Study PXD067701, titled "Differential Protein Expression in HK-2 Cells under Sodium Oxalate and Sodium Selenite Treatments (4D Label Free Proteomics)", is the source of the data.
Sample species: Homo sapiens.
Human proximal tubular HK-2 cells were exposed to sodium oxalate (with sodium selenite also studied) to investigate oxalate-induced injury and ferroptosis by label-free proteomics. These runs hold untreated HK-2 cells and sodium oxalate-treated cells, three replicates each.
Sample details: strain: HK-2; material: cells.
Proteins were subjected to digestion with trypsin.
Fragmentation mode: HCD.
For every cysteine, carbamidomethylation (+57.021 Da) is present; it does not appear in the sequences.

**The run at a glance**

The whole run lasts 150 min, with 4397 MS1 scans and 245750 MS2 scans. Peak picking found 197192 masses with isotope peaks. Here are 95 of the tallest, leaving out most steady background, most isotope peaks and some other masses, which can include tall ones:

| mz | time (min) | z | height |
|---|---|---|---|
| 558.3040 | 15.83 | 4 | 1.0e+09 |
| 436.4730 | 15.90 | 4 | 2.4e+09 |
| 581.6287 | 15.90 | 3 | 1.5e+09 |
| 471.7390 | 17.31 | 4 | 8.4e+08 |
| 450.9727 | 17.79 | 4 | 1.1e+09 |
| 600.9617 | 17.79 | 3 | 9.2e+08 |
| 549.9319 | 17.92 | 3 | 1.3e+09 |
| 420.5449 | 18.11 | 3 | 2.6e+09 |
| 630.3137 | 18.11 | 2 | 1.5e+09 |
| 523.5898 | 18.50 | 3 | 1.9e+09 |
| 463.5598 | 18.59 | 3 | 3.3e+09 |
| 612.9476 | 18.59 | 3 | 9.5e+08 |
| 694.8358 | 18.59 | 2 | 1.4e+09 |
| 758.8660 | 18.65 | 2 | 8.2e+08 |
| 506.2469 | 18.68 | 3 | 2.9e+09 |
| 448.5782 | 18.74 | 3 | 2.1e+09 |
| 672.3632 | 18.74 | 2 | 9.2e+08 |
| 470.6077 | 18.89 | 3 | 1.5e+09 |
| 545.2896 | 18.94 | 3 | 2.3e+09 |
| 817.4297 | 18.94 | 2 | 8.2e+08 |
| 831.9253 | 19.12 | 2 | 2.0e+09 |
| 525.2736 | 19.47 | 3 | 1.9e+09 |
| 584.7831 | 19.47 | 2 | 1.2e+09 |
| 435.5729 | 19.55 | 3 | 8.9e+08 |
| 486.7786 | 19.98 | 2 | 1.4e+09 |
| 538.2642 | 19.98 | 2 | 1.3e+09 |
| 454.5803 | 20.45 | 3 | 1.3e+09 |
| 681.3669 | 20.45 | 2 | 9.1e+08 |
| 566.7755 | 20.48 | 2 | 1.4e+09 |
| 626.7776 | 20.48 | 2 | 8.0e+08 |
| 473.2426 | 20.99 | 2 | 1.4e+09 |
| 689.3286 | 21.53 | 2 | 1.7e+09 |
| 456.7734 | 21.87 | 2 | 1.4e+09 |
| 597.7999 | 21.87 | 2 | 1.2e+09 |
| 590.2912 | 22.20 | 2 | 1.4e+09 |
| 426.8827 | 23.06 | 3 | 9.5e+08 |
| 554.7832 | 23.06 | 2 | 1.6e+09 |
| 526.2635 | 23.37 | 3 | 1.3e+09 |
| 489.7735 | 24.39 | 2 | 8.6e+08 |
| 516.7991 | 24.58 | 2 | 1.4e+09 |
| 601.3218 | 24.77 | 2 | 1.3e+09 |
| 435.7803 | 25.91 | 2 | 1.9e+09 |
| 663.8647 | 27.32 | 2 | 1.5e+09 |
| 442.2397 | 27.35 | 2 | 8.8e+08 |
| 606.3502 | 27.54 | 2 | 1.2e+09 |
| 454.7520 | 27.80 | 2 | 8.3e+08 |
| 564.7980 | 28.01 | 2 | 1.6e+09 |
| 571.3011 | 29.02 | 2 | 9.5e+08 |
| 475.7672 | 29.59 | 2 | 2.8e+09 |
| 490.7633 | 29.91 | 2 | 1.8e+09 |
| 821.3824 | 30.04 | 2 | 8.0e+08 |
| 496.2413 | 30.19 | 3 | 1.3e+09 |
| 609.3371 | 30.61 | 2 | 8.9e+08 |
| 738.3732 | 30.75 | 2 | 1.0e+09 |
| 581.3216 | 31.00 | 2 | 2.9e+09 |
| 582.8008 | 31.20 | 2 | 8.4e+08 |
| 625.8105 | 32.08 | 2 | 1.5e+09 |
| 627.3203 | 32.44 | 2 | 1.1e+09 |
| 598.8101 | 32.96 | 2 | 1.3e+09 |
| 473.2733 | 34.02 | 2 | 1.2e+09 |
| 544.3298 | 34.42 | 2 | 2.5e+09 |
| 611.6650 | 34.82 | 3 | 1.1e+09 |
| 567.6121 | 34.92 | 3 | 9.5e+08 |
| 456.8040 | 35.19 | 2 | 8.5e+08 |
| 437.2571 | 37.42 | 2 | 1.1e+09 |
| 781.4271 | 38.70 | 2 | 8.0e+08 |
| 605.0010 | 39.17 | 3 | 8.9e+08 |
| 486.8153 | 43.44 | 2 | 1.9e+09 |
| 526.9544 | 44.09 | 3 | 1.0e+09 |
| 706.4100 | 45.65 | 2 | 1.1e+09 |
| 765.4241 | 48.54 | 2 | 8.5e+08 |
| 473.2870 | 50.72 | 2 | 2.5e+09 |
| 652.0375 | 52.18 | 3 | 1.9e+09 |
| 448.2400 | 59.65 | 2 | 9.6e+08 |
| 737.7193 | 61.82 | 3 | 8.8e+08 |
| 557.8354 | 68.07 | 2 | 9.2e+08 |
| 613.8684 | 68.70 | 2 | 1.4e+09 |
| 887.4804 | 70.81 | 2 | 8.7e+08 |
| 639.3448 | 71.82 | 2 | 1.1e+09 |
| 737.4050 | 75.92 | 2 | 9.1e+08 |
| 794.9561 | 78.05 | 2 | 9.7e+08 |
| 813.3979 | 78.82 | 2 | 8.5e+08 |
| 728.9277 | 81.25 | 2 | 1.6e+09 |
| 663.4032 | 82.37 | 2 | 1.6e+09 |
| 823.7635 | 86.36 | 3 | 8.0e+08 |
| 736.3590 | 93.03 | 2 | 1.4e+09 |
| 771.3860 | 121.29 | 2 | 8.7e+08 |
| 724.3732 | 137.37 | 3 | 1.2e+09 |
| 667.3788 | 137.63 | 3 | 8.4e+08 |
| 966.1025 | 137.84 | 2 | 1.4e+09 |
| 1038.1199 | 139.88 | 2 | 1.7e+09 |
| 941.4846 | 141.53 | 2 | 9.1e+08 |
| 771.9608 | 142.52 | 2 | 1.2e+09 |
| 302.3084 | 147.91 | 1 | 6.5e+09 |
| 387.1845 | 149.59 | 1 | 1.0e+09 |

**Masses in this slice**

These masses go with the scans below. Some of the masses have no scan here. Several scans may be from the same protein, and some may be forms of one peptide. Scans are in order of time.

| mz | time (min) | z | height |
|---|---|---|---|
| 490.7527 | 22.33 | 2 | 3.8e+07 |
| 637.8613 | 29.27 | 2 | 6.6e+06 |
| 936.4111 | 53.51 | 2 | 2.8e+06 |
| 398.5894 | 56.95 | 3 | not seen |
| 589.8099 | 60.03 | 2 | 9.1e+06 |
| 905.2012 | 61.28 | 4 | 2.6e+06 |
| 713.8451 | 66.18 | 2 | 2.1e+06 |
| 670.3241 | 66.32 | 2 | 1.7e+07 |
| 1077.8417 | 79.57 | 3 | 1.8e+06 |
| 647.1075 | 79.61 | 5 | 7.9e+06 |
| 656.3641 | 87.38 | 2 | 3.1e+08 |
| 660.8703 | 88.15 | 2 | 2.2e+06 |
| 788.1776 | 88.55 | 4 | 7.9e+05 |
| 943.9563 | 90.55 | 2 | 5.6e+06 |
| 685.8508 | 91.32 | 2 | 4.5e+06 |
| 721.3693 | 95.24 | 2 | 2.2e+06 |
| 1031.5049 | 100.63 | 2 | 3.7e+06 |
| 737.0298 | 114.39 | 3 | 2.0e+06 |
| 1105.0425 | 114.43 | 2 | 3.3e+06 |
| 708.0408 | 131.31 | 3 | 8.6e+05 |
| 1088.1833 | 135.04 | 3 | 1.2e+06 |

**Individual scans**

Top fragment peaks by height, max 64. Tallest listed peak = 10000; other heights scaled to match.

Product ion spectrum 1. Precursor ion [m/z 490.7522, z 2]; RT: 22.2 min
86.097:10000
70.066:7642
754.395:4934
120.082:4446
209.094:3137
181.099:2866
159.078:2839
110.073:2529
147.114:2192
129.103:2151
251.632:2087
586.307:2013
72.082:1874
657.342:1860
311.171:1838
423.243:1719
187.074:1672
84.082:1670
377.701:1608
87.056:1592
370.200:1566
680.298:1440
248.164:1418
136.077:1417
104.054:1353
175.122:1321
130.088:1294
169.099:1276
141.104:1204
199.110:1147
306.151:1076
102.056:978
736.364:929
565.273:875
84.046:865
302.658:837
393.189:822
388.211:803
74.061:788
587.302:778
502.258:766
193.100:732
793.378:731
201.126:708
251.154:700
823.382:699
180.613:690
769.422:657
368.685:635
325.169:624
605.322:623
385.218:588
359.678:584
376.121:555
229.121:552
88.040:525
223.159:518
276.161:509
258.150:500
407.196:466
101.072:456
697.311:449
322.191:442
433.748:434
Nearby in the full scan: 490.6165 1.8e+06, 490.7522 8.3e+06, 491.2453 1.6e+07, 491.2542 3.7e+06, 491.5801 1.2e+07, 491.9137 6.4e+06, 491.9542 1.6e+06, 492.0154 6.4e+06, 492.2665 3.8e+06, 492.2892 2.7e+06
Fragment assignments: none made
Assignment: no reliable match

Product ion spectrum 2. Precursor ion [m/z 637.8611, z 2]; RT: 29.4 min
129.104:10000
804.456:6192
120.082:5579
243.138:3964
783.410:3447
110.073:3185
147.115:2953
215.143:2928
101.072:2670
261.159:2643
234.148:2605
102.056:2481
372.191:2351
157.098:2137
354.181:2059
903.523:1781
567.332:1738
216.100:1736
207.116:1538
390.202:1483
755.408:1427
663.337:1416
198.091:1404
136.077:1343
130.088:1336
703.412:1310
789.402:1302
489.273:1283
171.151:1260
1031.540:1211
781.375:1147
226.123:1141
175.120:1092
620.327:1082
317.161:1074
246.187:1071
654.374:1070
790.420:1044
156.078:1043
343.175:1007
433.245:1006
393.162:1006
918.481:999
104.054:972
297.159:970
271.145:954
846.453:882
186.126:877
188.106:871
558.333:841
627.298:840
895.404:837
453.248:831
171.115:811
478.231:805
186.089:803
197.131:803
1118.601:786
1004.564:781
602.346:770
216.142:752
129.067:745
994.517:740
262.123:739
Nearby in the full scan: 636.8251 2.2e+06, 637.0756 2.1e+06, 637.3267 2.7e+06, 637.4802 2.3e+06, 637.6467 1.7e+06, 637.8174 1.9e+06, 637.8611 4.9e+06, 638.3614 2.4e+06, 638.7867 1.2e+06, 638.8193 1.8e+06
Fragment assignments: 102.06 = imm E | 129.10 = a2 | 130.09 = y1-NH3 | 147.12 = y1 | 157.10 = b2 | 261.16 = y2 | 271.15 = b3 | 354.18 = b4-H2O | 372.19 = b4 | 390.20 = y3 | 453.25 = b5-H2O | 489.27 = y4 | 602.35 = y5 | 703.41 = y6 | 804.46 = y7 | 903.52 = y8 | 1004.56 = y9 | 1118.60 = y10
Assignment: GVNTVTTLVENK (99%)

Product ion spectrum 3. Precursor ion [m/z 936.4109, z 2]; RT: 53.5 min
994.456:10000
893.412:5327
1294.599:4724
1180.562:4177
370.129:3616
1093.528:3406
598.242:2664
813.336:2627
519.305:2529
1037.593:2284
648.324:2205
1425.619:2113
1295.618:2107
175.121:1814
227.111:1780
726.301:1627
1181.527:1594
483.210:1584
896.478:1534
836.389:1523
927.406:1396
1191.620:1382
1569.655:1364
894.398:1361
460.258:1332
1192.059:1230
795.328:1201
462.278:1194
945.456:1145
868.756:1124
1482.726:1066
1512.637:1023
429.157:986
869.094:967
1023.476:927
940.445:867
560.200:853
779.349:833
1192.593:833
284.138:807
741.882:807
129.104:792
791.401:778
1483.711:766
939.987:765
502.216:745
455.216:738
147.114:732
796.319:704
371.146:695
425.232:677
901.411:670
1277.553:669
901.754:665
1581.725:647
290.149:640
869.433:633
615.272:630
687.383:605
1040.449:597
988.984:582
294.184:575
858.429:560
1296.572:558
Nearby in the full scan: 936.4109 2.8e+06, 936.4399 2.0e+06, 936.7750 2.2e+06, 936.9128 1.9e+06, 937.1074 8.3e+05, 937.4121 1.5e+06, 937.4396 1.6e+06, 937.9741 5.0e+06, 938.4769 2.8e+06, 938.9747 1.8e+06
Fragment assignments: 175.12 = y1 | 290.15 = y2 | 429.16 = b6-H2O | 460.26 = y4 | 560.20 = b7-H2O | 648.32 = y6 | 779.35 = y7 | 836.39 = y8 | 893.41 = y9 | 927.41 = p-H2O^2+ | 994.46 = y10 | 1093.53 = y11 | 1180.56 = y12 | 1277.55 = y13-NH3 | 1294.60 = y13 | 1425.62 = y14
Assignment: GGGMGSMNSVTGGMGMGLDR (99%)

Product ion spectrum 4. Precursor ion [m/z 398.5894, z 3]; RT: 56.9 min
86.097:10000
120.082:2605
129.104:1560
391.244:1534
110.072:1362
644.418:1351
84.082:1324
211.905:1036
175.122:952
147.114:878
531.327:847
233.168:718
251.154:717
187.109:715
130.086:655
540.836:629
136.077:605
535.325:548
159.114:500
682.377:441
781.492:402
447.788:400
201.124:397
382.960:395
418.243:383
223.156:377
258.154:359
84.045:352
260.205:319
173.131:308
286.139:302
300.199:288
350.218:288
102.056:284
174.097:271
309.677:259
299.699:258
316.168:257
Fragment assignments: 86.10 = imm L/I | 110.07 = imm H | 159.11 = int SV-CO | 173.13 = a2 | 175.12 = y1 | 187.11 = int SV | 201.12 = b2 | 223.16 = int IH-CO | 251.15 = int IH | 300.20 = b3 | 391.24 = y7^2+ | 418.24 = y4 | 447.79 = y8^2+ | 531.33 = y5 | 540.84 = y10^2+ | 644.42 = y6 | 781.49 = y7
Assignment: ISVIHLITAAR (99%)

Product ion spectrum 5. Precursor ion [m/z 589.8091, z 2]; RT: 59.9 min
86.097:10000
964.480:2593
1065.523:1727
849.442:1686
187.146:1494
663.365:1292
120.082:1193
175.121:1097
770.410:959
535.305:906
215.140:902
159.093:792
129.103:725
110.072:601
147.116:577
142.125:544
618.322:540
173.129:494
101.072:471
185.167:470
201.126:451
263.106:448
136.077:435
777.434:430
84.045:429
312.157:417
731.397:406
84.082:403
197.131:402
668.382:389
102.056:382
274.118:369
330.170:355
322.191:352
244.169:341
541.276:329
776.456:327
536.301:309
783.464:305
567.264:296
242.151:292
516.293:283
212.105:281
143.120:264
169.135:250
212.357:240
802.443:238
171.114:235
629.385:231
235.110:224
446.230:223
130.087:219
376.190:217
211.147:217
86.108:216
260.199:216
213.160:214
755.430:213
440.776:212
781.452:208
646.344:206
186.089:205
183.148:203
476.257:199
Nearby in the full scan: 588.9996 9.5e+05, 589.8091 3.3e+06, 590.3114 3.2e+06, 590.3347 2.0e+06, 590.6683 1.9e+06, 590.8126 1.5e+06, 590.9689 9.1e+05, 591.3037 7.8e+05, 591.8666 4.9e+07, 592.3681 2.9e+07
Fragment assignments: 84.05 = imm Q-NH3 | 86.10 = imm L/I | 101.07 = imm Q | 120.08 = imm F | 159.09 = imm W | 175.12 = y1 | 187.15 = a2 | 197.13 = b2-H2O | 215.14 = b2 | 312.16 = b3-H2O | 322.19 = y2 | 330.17 = b3 | 535.31 = y4 | 646.34 = y5-NH3 | 663.37 = y5 | 849.44 = y6 | 964.48 = y7 | 1065.52 = y8
Assignment: ITDWQNVFR (99%)

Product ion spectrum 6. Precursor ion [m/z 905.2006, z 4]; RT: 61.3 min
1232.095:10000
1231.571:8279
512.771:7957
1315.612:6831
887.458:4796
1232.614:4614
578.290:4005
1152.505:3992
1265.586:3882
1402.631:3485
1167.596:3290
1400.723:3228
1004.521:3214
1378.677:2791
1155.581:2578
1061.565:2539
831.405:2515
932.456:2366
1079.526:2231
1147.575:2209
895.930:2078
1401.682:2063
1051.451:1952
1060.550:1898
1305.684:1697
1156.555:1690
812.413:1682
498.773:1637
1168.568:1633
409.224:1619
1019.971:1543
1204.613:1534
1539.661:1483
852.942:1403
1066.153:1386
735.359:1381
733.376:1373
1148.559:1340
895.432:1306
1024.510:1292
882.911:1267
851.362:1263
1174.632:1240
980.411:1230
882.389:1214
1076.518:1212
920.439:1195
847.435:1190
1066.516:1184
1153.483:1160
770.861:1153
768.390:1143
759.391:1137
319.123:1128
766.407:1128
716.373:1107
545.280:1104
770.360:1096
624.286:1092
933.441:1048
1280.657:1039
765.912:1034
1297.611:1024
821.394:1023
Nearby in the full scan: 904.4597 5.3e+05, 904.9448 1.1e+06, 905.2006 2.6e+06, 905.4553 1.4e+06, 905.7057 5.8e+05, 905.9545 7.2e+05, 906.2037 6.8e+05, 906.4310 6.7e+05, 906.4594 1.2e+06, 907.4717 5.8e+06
Fragment assignments: none made
Assignment: no peptide assigned

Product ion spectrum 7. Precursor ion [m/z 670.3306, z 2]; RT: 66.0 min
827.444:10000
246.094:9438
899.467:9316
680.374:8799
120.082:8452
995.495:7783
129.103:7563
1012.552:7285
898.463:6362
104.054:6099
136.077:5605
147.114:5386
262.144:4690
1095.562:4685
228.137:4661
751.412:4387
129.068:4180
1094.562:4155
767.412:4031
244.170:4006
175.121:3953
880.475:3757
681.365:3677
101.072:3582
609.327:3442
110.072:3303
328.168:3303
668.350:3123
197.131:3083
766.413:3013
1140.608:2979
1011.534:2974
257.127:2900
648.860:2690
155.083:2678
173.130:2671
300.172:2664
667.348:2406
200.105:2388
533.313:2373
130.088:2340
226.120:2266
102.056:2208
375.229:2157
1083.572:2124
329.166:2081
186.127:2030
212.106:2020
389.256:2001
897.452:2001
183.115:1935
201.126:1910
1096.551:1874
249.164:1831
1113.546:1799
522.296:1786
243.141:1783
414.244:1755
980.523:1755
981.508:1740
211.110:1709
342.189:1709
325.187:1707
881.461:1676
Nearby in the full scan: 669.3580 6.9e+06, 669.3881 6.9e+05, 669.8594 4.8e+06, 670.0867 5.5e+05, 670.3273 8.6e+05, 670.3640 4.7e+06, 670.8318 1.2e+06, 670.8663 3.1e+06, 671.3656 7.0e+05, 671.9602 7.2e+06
Fragment assignments: 102.06 = imm E | 104.05 = imm M | 120.08 = imm F | 175.12 = y1 | 246.09 = b2 | 533.31 = y5 | 680.37 = y6 | 751.41 = y7 | 880.48 = y8 | 995.50 = y9 | 1094.56 = y10 | 1095.56 = y10 13C
Assignment: MNVDEAFSSLAR (99%)

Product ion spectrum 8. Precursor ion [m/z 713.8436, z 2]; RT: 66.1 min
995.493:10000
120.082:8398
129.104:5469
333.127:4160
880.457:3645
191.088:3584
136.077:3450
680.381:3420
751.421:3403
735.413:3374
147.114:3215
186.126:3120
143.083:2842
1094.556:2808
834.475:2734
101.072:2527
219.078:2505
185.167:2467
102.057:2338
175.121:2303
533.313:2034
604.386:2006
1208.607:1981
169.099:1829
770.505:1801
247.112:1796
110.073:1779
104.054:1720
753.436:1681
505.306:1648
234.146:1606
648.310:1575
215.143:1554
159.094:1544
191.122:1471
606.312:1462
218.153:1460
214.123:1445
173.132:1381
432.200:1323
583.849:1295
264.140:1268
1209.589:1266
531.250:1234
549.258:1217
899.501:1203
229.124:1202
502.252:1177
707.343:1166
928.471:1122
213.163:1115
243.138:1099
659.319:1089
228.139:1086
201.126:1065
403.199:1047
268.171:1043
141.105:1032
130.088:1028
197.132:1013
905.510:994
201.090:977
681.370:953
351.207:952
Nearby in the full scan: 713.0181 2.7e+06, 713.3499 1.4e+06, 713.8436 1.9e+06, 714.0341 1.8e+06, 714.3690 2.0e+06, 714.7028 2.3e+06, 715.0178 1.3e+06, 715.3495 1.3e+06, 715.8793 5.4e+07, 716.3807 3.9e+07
Against scan 7, this peptide measures about 87.03 Da heavier. The peaks in common include scan 7's y1, y5, y6, y7, y8, y9 and y10. Shifted by that mass: scan 7's b2 to 333.13 (b3 here).
Fragment assignments: 102.06 = imm E | 104.05 = imm M | 120.08 = imm F | 175.12 = y1 | 191.09 = a2 | 333.13 = b3 | 432.20 = b4 | 533.31 = y5 | 680.38 = y6 | 751.42 = y7 | 880.46 = y8 | 995.49 = y9 | 1094.56 = y10 | 1208.61 = y11
Assignment: SMNVDEAFSSLAR (99%)

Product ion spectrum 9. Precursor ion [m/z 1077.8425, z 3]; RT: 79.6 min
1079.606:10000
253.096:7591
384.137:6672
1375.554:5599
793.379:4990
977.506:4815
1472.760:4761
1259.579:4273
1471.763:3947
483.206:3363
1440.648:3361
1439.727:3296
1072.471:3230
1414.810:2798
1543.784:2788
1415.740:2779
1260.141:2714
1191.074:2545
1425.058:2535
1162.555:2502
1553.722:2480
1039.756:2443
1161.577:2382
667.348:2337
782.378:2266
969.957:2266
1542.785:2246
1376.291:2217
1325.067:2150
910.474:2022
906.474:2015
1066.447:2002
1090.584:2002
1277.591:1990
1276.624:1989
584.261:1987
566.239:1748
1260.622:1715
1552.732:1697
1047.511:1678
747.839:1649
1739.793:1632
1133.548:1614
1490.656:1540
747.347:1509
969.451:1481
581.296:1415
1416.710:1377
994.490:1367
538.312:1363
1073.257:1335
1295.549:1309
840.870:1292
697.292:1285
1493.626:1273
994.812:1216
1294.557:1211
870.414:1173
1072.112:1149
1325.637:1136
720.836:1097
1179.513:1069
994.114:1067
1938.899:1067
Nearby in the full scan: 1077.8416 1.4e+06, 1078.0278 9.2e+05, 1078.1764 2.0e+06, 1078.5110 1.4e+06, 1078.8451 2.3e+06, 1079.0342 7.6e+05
Fragment assignments: 253.10 = b2 | 384.14 = b3 | 483.21 = b4 | 538.31 = y4 | 566.24 = b5-H2O | 581.30 = y9^2+ | 584.26 = b5 | 667.35 = y5 | 697.29 = b6-H2O | 747.35 = b13^2+ | 782.38 = y6 | 910.47 = y7 | 969.45 = y15^2+ | 969.96 = b16-NH3^2+ | 1047.51 = y8 | 1066.45 = b9 | 1161.58 = y9 | 1179.51 = b10 | 1259.58 = y10-NH3 | 1276.62 = y10 | 1294.56 = b11 | 1493.63 = b13 | 1552.73 = y12 | 1553.72 = y12 13C | 1938.90 = b16-NH3
Assignment: DHMVTMHDVLDAQWLYDNHKDESYLR (99%)

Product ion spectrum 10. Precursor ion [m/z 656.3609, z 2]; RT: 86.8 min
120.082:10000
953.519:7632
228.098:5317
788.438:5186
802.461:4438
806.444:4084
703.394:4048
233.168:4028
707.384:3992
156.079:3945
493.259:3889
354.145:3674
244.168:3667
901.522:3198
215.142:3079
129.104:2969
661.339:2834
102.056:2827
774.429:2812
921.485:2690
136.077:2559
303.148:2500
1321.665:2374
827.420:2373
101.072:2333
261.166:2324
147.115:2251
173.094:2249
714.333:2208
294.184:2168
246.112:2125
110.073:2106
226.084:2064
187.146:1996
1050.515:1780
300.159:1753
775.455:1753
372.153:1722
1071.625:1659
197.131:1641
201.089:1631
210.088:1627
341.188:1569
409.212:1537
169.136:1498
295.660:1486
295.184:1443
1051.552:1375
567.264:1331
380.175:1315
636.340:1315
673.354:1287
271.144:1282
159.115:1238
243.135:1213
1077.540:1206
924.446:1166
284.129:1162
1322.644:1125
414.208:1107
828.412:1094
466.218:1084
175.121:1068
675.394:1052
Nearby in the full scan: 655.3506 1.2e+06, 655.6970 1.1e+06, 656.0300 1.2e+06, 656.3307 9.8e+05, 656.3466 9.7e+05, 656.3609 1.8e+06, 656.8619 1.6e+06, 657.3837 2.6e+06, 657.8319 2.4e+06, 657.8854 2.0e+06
Fragment assignments: 120.08 = imm F | 129.10 = y1-H2O | 147.12 = y1 | 228.10 = b3-H2O | 246.11 = b3 | 294.18 = y2 | 341.19 = b4-H2O | 409.21 = y3 | 636.34 = y5 | 707.38 = y6 | 788.44 = y7-H2O | 806.44 = y7 | 953.52 = y8
Assignment: GSTIFVANLDFK (99%)

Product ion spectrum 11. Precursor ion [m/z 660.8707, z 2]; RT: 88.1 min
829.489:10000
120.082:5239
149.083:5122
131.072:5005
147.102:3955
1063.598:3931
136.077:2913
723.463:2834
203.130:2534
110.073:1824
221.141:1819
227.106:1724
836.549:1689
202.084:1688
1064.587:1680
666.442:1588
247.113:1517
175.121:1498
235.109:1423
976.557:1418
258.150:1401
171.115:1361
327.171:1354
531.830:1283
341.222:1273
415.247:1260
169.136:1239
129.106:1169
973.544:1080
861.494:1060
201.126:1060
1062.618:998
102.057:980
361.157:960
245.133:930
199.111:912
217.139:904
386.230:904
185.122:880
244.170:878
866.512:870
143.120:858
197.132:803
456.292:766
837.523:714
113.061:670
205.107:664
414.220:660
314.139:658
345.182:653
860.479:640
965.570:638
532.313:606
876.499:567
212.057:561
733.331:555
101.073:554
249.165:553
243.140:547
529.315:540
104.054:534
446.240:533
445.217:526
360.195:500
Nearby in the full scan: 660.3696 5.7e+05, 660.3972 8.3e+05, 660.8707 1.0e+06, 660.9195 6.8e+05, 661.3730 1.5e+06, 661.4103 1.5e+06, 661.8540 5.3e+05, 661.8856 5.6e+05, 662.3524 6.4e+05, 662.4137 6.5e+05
Fragment assignments: 102.06 = imm E | 120.08 = imm F | 175.12 = y1 | 258.15 = b3 | 327.17 = b4-H2O | 345.18 = b4 | 415.25 = y7^2+ | 829.49 = y7 | 976.56 = y8 | 1063.60 = y9
Assignment: SGISFPTTELLR (75%)

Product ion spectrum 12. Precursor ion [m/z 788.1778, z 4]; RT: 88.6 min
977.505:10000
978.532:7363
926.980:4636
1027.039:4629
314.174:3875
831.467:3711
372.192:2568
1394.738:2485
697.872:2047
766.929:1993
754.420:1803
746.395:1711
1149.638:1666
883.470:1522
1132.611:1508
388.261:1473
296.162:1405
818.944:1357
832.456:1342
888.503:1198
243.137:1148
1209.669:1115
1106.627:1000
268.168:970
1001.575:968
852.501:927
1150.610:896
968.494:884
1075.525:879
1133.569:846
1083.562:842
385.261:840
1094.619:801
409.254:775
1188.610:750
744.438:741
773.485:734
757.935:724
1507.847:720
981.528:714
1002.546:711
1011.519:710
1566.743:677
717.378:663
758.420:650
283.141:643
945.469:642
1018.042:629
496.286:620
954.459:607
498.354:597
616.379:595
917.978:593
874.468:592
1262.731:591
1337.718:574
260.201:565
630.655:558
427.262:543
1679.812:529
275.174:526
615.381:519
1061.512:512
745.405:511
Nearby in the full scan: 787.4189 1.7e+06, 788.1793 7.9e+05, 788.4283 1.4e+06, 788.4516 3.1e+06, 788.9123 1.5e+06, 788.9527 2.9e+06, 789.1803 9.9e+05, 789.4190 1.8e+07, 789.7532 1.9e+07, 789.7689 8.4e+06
Fragment assignments: 385.26 = y3 | 888.50 = y7 | 945.47 = b17-H2O^2+ | 954.46 = b17^2+ | 1001.58 = y8 | 1209.67 = b11-H2O
Assignment: IDVHLHDALGRPHQCGTIQLDFQLPLR (60%)

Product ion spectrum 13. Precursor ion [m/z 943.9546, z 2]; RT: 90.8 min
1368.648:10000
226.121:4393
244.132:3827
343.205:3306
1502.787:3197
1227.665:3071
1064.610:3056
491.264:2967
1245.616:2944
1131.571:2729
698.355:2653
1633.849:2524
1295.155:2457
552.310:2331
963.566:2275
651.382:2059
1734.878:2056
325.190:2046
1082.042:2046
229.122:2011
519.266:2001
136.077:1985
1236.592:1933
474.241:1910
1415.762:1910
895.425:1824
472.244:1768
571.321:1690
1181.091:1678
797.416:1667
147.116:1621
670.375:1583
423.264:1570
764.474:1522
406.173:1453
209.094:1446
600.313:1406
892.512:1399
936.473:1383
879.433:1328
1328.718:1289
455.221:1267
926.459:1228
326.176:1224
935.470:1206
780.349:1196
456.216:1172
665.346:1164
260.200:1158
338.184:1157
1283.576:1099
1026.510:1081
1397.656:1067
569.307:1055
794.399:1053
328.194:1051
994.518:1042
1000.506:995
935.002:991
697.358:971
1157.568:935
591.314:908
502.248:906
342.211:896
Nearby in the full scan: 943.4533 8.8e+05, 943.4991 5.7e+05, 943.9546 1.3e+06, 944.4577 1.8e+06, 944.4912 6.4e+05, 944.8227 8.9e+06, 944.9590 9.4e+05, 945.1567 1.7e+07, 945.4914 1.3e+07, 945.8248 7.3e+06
Fragment assignments: 147.12 = y1 | 260.20 = y2 | 325.19 = int NIP | 406.17 = b4 | 474.24 = y4-NH3 | 491.26 = y4 | 519.27 = b5 | 665.35 = y6 | 780.35 = y7 | 879.43 = y8 | 1026.51 = y9 | 1157.57 = y10 | 1368.65 = y12
Assignment: FGSNIPNMFVDSSCALK (99%)

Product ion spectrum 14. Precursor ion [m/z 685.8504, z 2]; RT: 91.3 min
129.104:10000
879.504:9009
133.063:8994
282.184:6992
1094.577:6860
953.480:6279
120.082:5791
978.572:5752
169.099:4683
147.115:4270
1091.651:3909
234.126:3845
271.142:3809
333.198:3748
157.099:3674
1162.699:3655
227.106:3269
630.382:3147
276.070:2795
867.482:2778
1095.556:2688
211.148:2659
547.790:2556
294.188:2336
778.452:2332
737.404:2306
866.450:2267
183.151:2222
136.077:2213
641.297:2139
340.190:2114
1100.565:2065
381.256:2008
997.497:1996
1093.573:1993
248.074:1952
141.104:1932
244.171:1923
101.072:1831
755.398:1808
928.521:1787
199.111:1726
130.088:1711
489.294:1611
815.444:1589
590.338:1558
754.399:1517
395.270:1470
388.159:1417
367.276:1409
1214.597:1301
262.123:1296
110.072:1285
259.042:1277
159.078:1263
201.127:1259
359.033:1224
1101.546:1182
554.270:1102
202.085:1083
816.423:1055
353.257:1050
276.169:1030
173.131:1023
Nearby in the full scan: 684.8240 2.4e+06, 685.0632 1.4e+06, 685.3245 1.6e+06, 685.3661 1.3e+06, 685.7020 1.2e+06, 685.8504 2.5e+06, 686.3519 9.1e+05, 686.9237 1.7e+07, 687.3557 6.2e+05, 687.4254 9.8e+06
Fragment assignments: 120.08 = imm F | 129.10 = a2 | 130.09 = y1-NH3 | 147.12 = y1 | 157.10 = b2 | 271.14 = b3 | 333.20 = y2 | 489.29 = y4 | 590.34 = y5 | 737.40 = y6 | 866.45 = y7 | 953.48 = y8 | 1100.57 = y9 | 1214.60 = y10
Assignment: GVNFSEFTGVWK (99%)

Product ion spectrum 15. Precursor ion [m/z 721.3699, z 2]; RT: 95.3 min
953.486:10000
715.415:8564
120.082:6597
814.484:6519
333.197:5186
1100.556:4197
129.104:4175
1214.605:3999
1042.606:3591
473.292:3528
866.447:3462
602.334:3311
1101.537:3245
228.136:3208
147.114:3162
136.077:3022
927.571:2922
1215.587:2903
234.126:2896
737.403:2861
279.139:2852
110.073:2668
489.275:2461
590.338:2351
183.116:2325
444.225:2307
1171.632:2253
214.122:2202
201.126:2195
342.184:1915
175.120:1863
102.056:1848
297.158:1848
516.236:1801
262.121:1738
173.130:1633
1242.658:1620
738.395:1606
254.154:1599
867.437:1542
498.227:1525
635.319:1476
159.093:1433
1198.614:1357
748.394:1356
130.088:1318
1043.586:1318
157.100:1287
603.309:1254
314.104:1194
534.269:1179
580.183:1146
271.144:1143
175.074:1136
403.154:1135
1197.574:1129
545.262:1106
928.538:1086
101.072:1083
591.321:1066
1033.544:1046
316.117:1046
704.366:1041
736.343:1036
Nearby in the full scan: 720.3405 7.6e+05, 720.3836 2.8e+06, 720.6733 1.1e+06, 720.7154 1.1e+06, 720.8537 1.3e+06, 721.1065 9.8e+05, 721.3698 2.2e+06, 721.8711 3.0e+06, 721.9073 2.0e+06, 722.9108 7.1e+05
Against scan 14, this peptide measures about 71.04 Da heavier. Recurring here: scan 14's y1, y2, y5, y6, y7, y8, y9 and y10. Moved by the same mass: scan 14's b2 to 228.14 (b3 here), b3 to 342.18 (b4 here).
Fragment assignments: 101.07 = a2 | 102.06 = imm E | 120.08 = imm F | 129.10 = y1-H2O | 130.09 = y1-NH3 | 147.11 = y1 | 159.09 = imm W | 228.14 = b3 | 271.14 = int GVN | 333.20 = y2 | 342.18 = b4 | 489.28 = y4 | 590.34 = y5 | 737.40 = y6 | 866.45 = y7 | 953.49 = y8 | 1100.56 = y9 | 1197.57 = y10-NH3 | 1214.61 = y10
Assignment: AGVNFSEFTGVWK (99%)
Probable second peptide in the scan: LSAEDLVLEGAGLR, 2+, precursor 721.91. Ions: 175.12 = y1 | 201.13 = b2 | 473.29 = y5 | 516.24 = b5 | 602.33 = y6 | 715.42 = y7 | 814.48 = y8 | 927.57 = y9 | 1042.61 = y10

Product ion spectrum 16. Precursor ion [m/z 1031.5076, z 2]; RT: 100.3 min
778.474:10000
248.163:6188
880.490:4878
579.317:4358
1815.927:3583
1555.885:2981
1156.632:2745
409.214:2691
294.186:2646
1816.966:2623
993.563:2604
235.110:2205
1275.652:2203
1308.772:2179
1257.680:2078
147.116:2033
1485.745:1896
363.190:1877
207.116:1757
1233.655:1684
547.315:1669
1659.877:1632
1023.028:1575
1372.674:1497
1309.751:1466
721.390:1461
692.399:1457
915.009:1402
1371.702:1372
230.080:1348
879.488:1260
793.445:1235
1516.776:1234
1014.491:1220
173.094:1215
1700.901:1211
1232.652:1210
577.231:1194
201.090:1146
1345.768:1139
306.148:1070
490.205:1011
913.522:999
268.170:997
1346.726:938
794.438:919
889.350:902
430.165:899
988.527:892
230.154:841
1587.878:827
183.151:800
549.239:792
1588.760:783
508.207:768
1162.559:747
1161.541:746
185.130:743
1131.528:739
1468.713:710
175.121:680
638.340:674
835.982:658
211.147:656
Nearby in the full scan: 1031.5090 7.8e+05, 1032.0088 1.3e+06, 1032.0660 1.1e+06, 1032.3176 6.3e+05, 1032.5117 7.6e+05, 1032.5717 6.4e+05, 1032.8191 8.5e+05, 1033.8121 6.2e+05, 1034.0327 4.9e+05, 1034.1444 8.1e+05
Fragment assignments: 147.12 = y1 | 173.09 = a2 | 201.09 = b2 | 294.19 = y2 | 409.21 = y3 | 430.17 = b4 | 490.21 = int NFNN | 577.23 = b5 | 579.32 = y5 | 692.40 = y6 | 793.45 = y7 | 880.49 = y8 | 889.35 = b8-NH3 | 993.56 = y9 | 1156.63 = y10 | 1257.68 = y11 | 1371.70 = y12 | 1468.71 = y13-NH3 | 1485.75 = y13
Assignment: AEDNFNNTYISTIGIDFK (99%)

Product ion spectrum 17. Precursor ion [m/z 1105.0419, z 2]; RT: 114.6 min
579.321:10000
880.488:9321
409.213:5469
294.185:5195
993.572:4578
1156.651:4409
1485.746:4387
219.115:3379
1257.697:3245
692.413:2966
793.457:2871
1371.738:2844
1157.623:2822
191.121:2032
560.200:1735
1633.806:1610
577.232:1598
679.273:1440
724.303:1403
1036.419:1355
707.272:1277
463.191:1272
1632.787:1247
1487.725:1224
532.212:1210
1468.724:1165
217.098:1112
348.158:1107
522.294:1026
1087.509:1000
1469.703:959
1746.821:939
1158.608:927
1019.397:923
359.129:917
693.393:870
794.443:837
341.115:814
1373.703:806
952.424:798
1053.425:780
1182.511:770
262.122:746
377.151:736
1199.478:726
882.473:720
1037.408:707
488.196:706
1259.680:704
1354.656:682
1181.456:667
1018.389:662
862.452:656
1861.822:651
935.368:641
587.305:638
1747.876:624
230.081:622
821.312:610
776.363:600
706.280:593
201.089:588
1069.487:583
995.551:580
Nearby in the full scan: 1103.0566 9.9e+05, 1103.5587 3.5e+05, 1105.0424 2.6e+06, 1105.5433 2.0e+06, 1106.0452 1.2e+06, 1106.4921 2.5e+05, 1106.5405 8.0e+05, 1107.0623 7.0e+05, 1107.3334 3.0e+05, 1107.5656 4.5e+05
Relative to scan 16, the neutral mass is about 147.07 Da heavier. Shared peaks include that scan's y3, y5, y6, y7, y8, y9, y10 and y11. Shifted by that mass: that scan's b2 to 348.16 (b3 here), b4 to 577.23 (b5 here), b5 to 724.30 (b6 here).
Fragment assignments: 191.12 = a2 | 201.09 = int AE | 219.12 = b2 | 230.08 = int DN | 262.12 = int NF | 294.19 = y2 | 348.16 = b3 | 377.15 = int DNF | 409.21 = y3 | 463.19 = b4 | 522.29 = y4 | 560.20 = b5-NH3 | 577.23 = b5 | 579.32 = y5 | 692.41 = y6 | 707.27 = b6-NH3 | 724.30 = b6 | 793.46 = y7 | 821.31 = b7-NH3 | 880.49 = y8 | 935.37 = b8-NH3 | 993.57 = y9 | 1036.42 = b9-NH3 | 1156.65 = y10 | 1199.48 = b10-NH3 | 1257.70 = y11 | 1371.74 = y12
Assignment: FAEDNFNNTYISTIGIDFK (99%)

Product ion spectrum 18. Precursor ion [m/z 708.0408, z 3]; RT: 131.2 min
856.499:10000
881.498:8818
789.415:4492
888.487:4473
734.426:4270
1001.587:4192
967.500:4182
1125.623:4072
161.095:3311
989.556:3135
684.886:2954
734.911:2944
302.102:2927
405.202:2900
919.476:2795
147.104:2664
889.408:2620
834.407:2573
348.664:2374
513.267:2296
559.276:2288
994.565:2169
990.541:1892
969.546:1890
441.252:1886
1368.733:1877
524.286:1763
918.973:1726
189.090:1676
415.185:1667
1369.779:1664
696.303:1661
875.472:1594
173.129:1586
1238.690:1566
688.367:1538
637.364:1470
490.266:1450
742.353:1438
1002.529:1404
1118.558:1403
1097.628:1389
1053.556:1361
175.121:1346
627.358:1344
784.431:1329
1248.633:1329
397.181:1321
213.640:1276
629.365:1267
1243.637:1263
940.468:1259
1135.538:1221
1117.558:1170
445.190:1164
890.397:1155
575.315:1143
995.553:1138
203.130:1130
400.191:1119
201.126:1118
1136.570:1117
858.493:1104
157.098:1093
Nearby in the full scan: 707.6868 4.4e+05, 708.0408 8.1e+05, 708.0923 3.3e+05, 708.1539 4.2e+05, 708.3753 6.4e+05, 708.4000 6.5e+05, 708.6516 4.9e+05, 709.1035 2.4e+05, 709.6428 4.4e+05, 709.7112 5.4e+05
Fragment assignments: 161.10 = a2 | 175.12 = y1 | 189.09 = b2 | 441.25 = y7^2+ | 524.29 = y4 | 637.36 = y5 | 784.43 = y6 | 789.42 = y13-H2O^2+ | 875.47 = y15^2+ | 881.50 = y7 | 918.97 = y16^2+ | 919.48 = y16^2+ 13C | 967.50 = y17^2+ | 994.57 = y8 | 1002.53 = y18-NH3^2+ | 1125.62 = y9 | 1238.69 = y10
Assignment: TSPSGPGYHIMLPFITTFR (99%)

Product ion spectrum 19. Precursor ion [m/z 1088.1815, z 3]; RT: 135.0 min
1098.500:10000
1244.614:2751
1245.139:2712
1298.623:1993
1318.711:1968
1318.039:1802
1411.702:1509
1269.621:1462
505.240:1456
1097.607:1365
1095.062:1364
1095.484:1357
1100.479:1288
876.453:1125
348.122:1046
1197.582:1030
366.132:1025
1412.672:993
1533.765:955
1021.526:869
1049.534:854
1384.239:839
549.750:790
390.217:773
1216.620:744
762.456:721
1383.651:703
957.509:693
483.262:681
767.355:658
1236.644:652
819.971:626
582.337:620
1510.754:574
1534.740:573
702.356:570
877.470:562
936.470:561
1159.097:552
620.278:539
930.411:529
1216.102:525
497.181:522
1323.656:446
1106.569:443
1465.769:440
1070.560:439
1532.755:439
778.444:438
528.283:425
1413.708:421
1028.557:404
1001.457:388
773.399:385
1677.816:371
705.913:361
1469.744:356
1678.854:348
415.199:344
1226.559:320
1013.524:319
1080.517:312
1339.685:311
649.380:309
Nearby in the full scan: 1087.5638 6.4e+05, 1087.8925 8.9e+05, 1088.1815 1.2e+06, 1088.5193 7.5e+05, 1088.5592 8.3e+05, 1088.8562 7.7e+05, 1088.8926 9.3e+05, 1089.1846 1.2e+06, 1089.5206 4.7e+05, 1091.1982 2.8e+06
Fragment assignments: 348.12 = b3-H2O | 366.13 = b3 | 497.18 = b4 | 649.38 = y11^2+ | 705.91 = y12^2+ | 762.46 = y13^2+ | 819.97 = y14^2+ | 877.47 = y15^2+ | 957.51 = y16^2+ | 1021.53 = y17^2+ | 1028.56 = y9 | 1095.06 = y18^2+ | 1159.10 = y19^2+ | 1216.10 = y20^2+ | 1244.61 = y21^2+
Assignment: DSYMMFGNQFQCDDLIIRPLESQGIER (99%)

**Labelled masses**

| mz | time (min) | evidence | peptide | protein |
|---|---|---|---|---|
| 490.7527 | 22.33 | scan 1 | unlabelled | - |
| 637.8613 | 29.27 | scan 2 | GVNTVTTLVENK | RPL7A |
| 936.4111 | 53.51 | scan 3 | GGGMGSMNSVTGGMGMGLDR | a variant or close relative of MYEF2 |
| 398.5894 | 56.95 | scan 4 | ISVIHLITAAR | CDIPT |
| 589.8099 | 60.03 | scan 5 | ITDWQNVFR | PDCD6 |
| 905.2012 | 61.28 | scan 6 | unlabelled | - |
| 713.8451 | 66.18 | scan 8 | SMNVDEAFSSLAR | RAB13 |
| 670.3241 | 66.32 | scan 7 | MNVDEAFSSLAR | RAB13 |
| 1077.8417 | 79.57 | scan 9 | DHMVTMHDVLDAQWLYDNHKDESYLR | DKC1 |
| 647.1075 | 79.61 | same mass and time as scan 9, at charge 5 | DHMVTMHDVLDAQWLYDNHKDESYLR | DKC1 |
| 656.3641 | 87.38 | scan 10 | GSTIFVANLDFK | MYEF2 |
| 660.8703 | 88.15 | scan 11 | SGISFPTTELLR (uncertain) | TARS2, if the peptide is right |
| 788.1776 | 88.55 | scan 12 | IDVHLHDALGRPHQCGTIQLDFQLPLR (uncertain) | TARS2, if the peptide is right |
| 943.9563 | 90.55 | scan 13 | FGSNIPNMFVDSSCALK | ERLIN1 |
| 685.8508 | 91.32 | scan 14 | GVNFSEFTGVWK | PDCD6 |
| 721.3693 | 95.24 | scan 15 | AGVNFSEFTGVWK | PDCD6 |
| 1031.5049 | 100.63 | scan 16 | AEDNFNNTYISTIGIDFK | RAB13 |
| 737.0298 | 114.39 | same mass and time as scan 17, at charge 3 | FAEDNFNNTYISTIGIDFK | RAB13 |
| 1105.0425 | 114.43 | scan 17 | FAEDNFNNTYISTIGIDFK | RAB13 |
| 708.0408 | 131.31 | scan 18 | TSPSGPGYHIMLPFITTFR | ERLIN1 |
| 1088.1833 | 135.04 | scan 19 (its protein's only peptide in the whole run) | DSYMMFGNQFQCDDLIIRPLESQGIER | MED7 (rests on one peptide) |

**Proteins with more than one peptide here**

- Scans 3 and 10: 2 peptides of Myelin expression factor 2 (MYEF2, Q9P2K5) or of its close relatives.
- Scans 5, 14 and 15: 3 peptides of Programmed cell death protein 6 (PDCD6, O75340). These scans cover residues 78-90 and 92-100 of its 191 residues.
- Scans 7, 8, 16 and 17: 4 peptides of Ras-related protein Rab-13 (RAB13, P51153). These scans cover residues 28-46 and 155-167 of its 203 residues.
- Scans 13 and 18: 2 peptides of Erlin-1 (ERLIN1, O75477). These scans cover residues 44-62 and 299-315 of its 348 residues.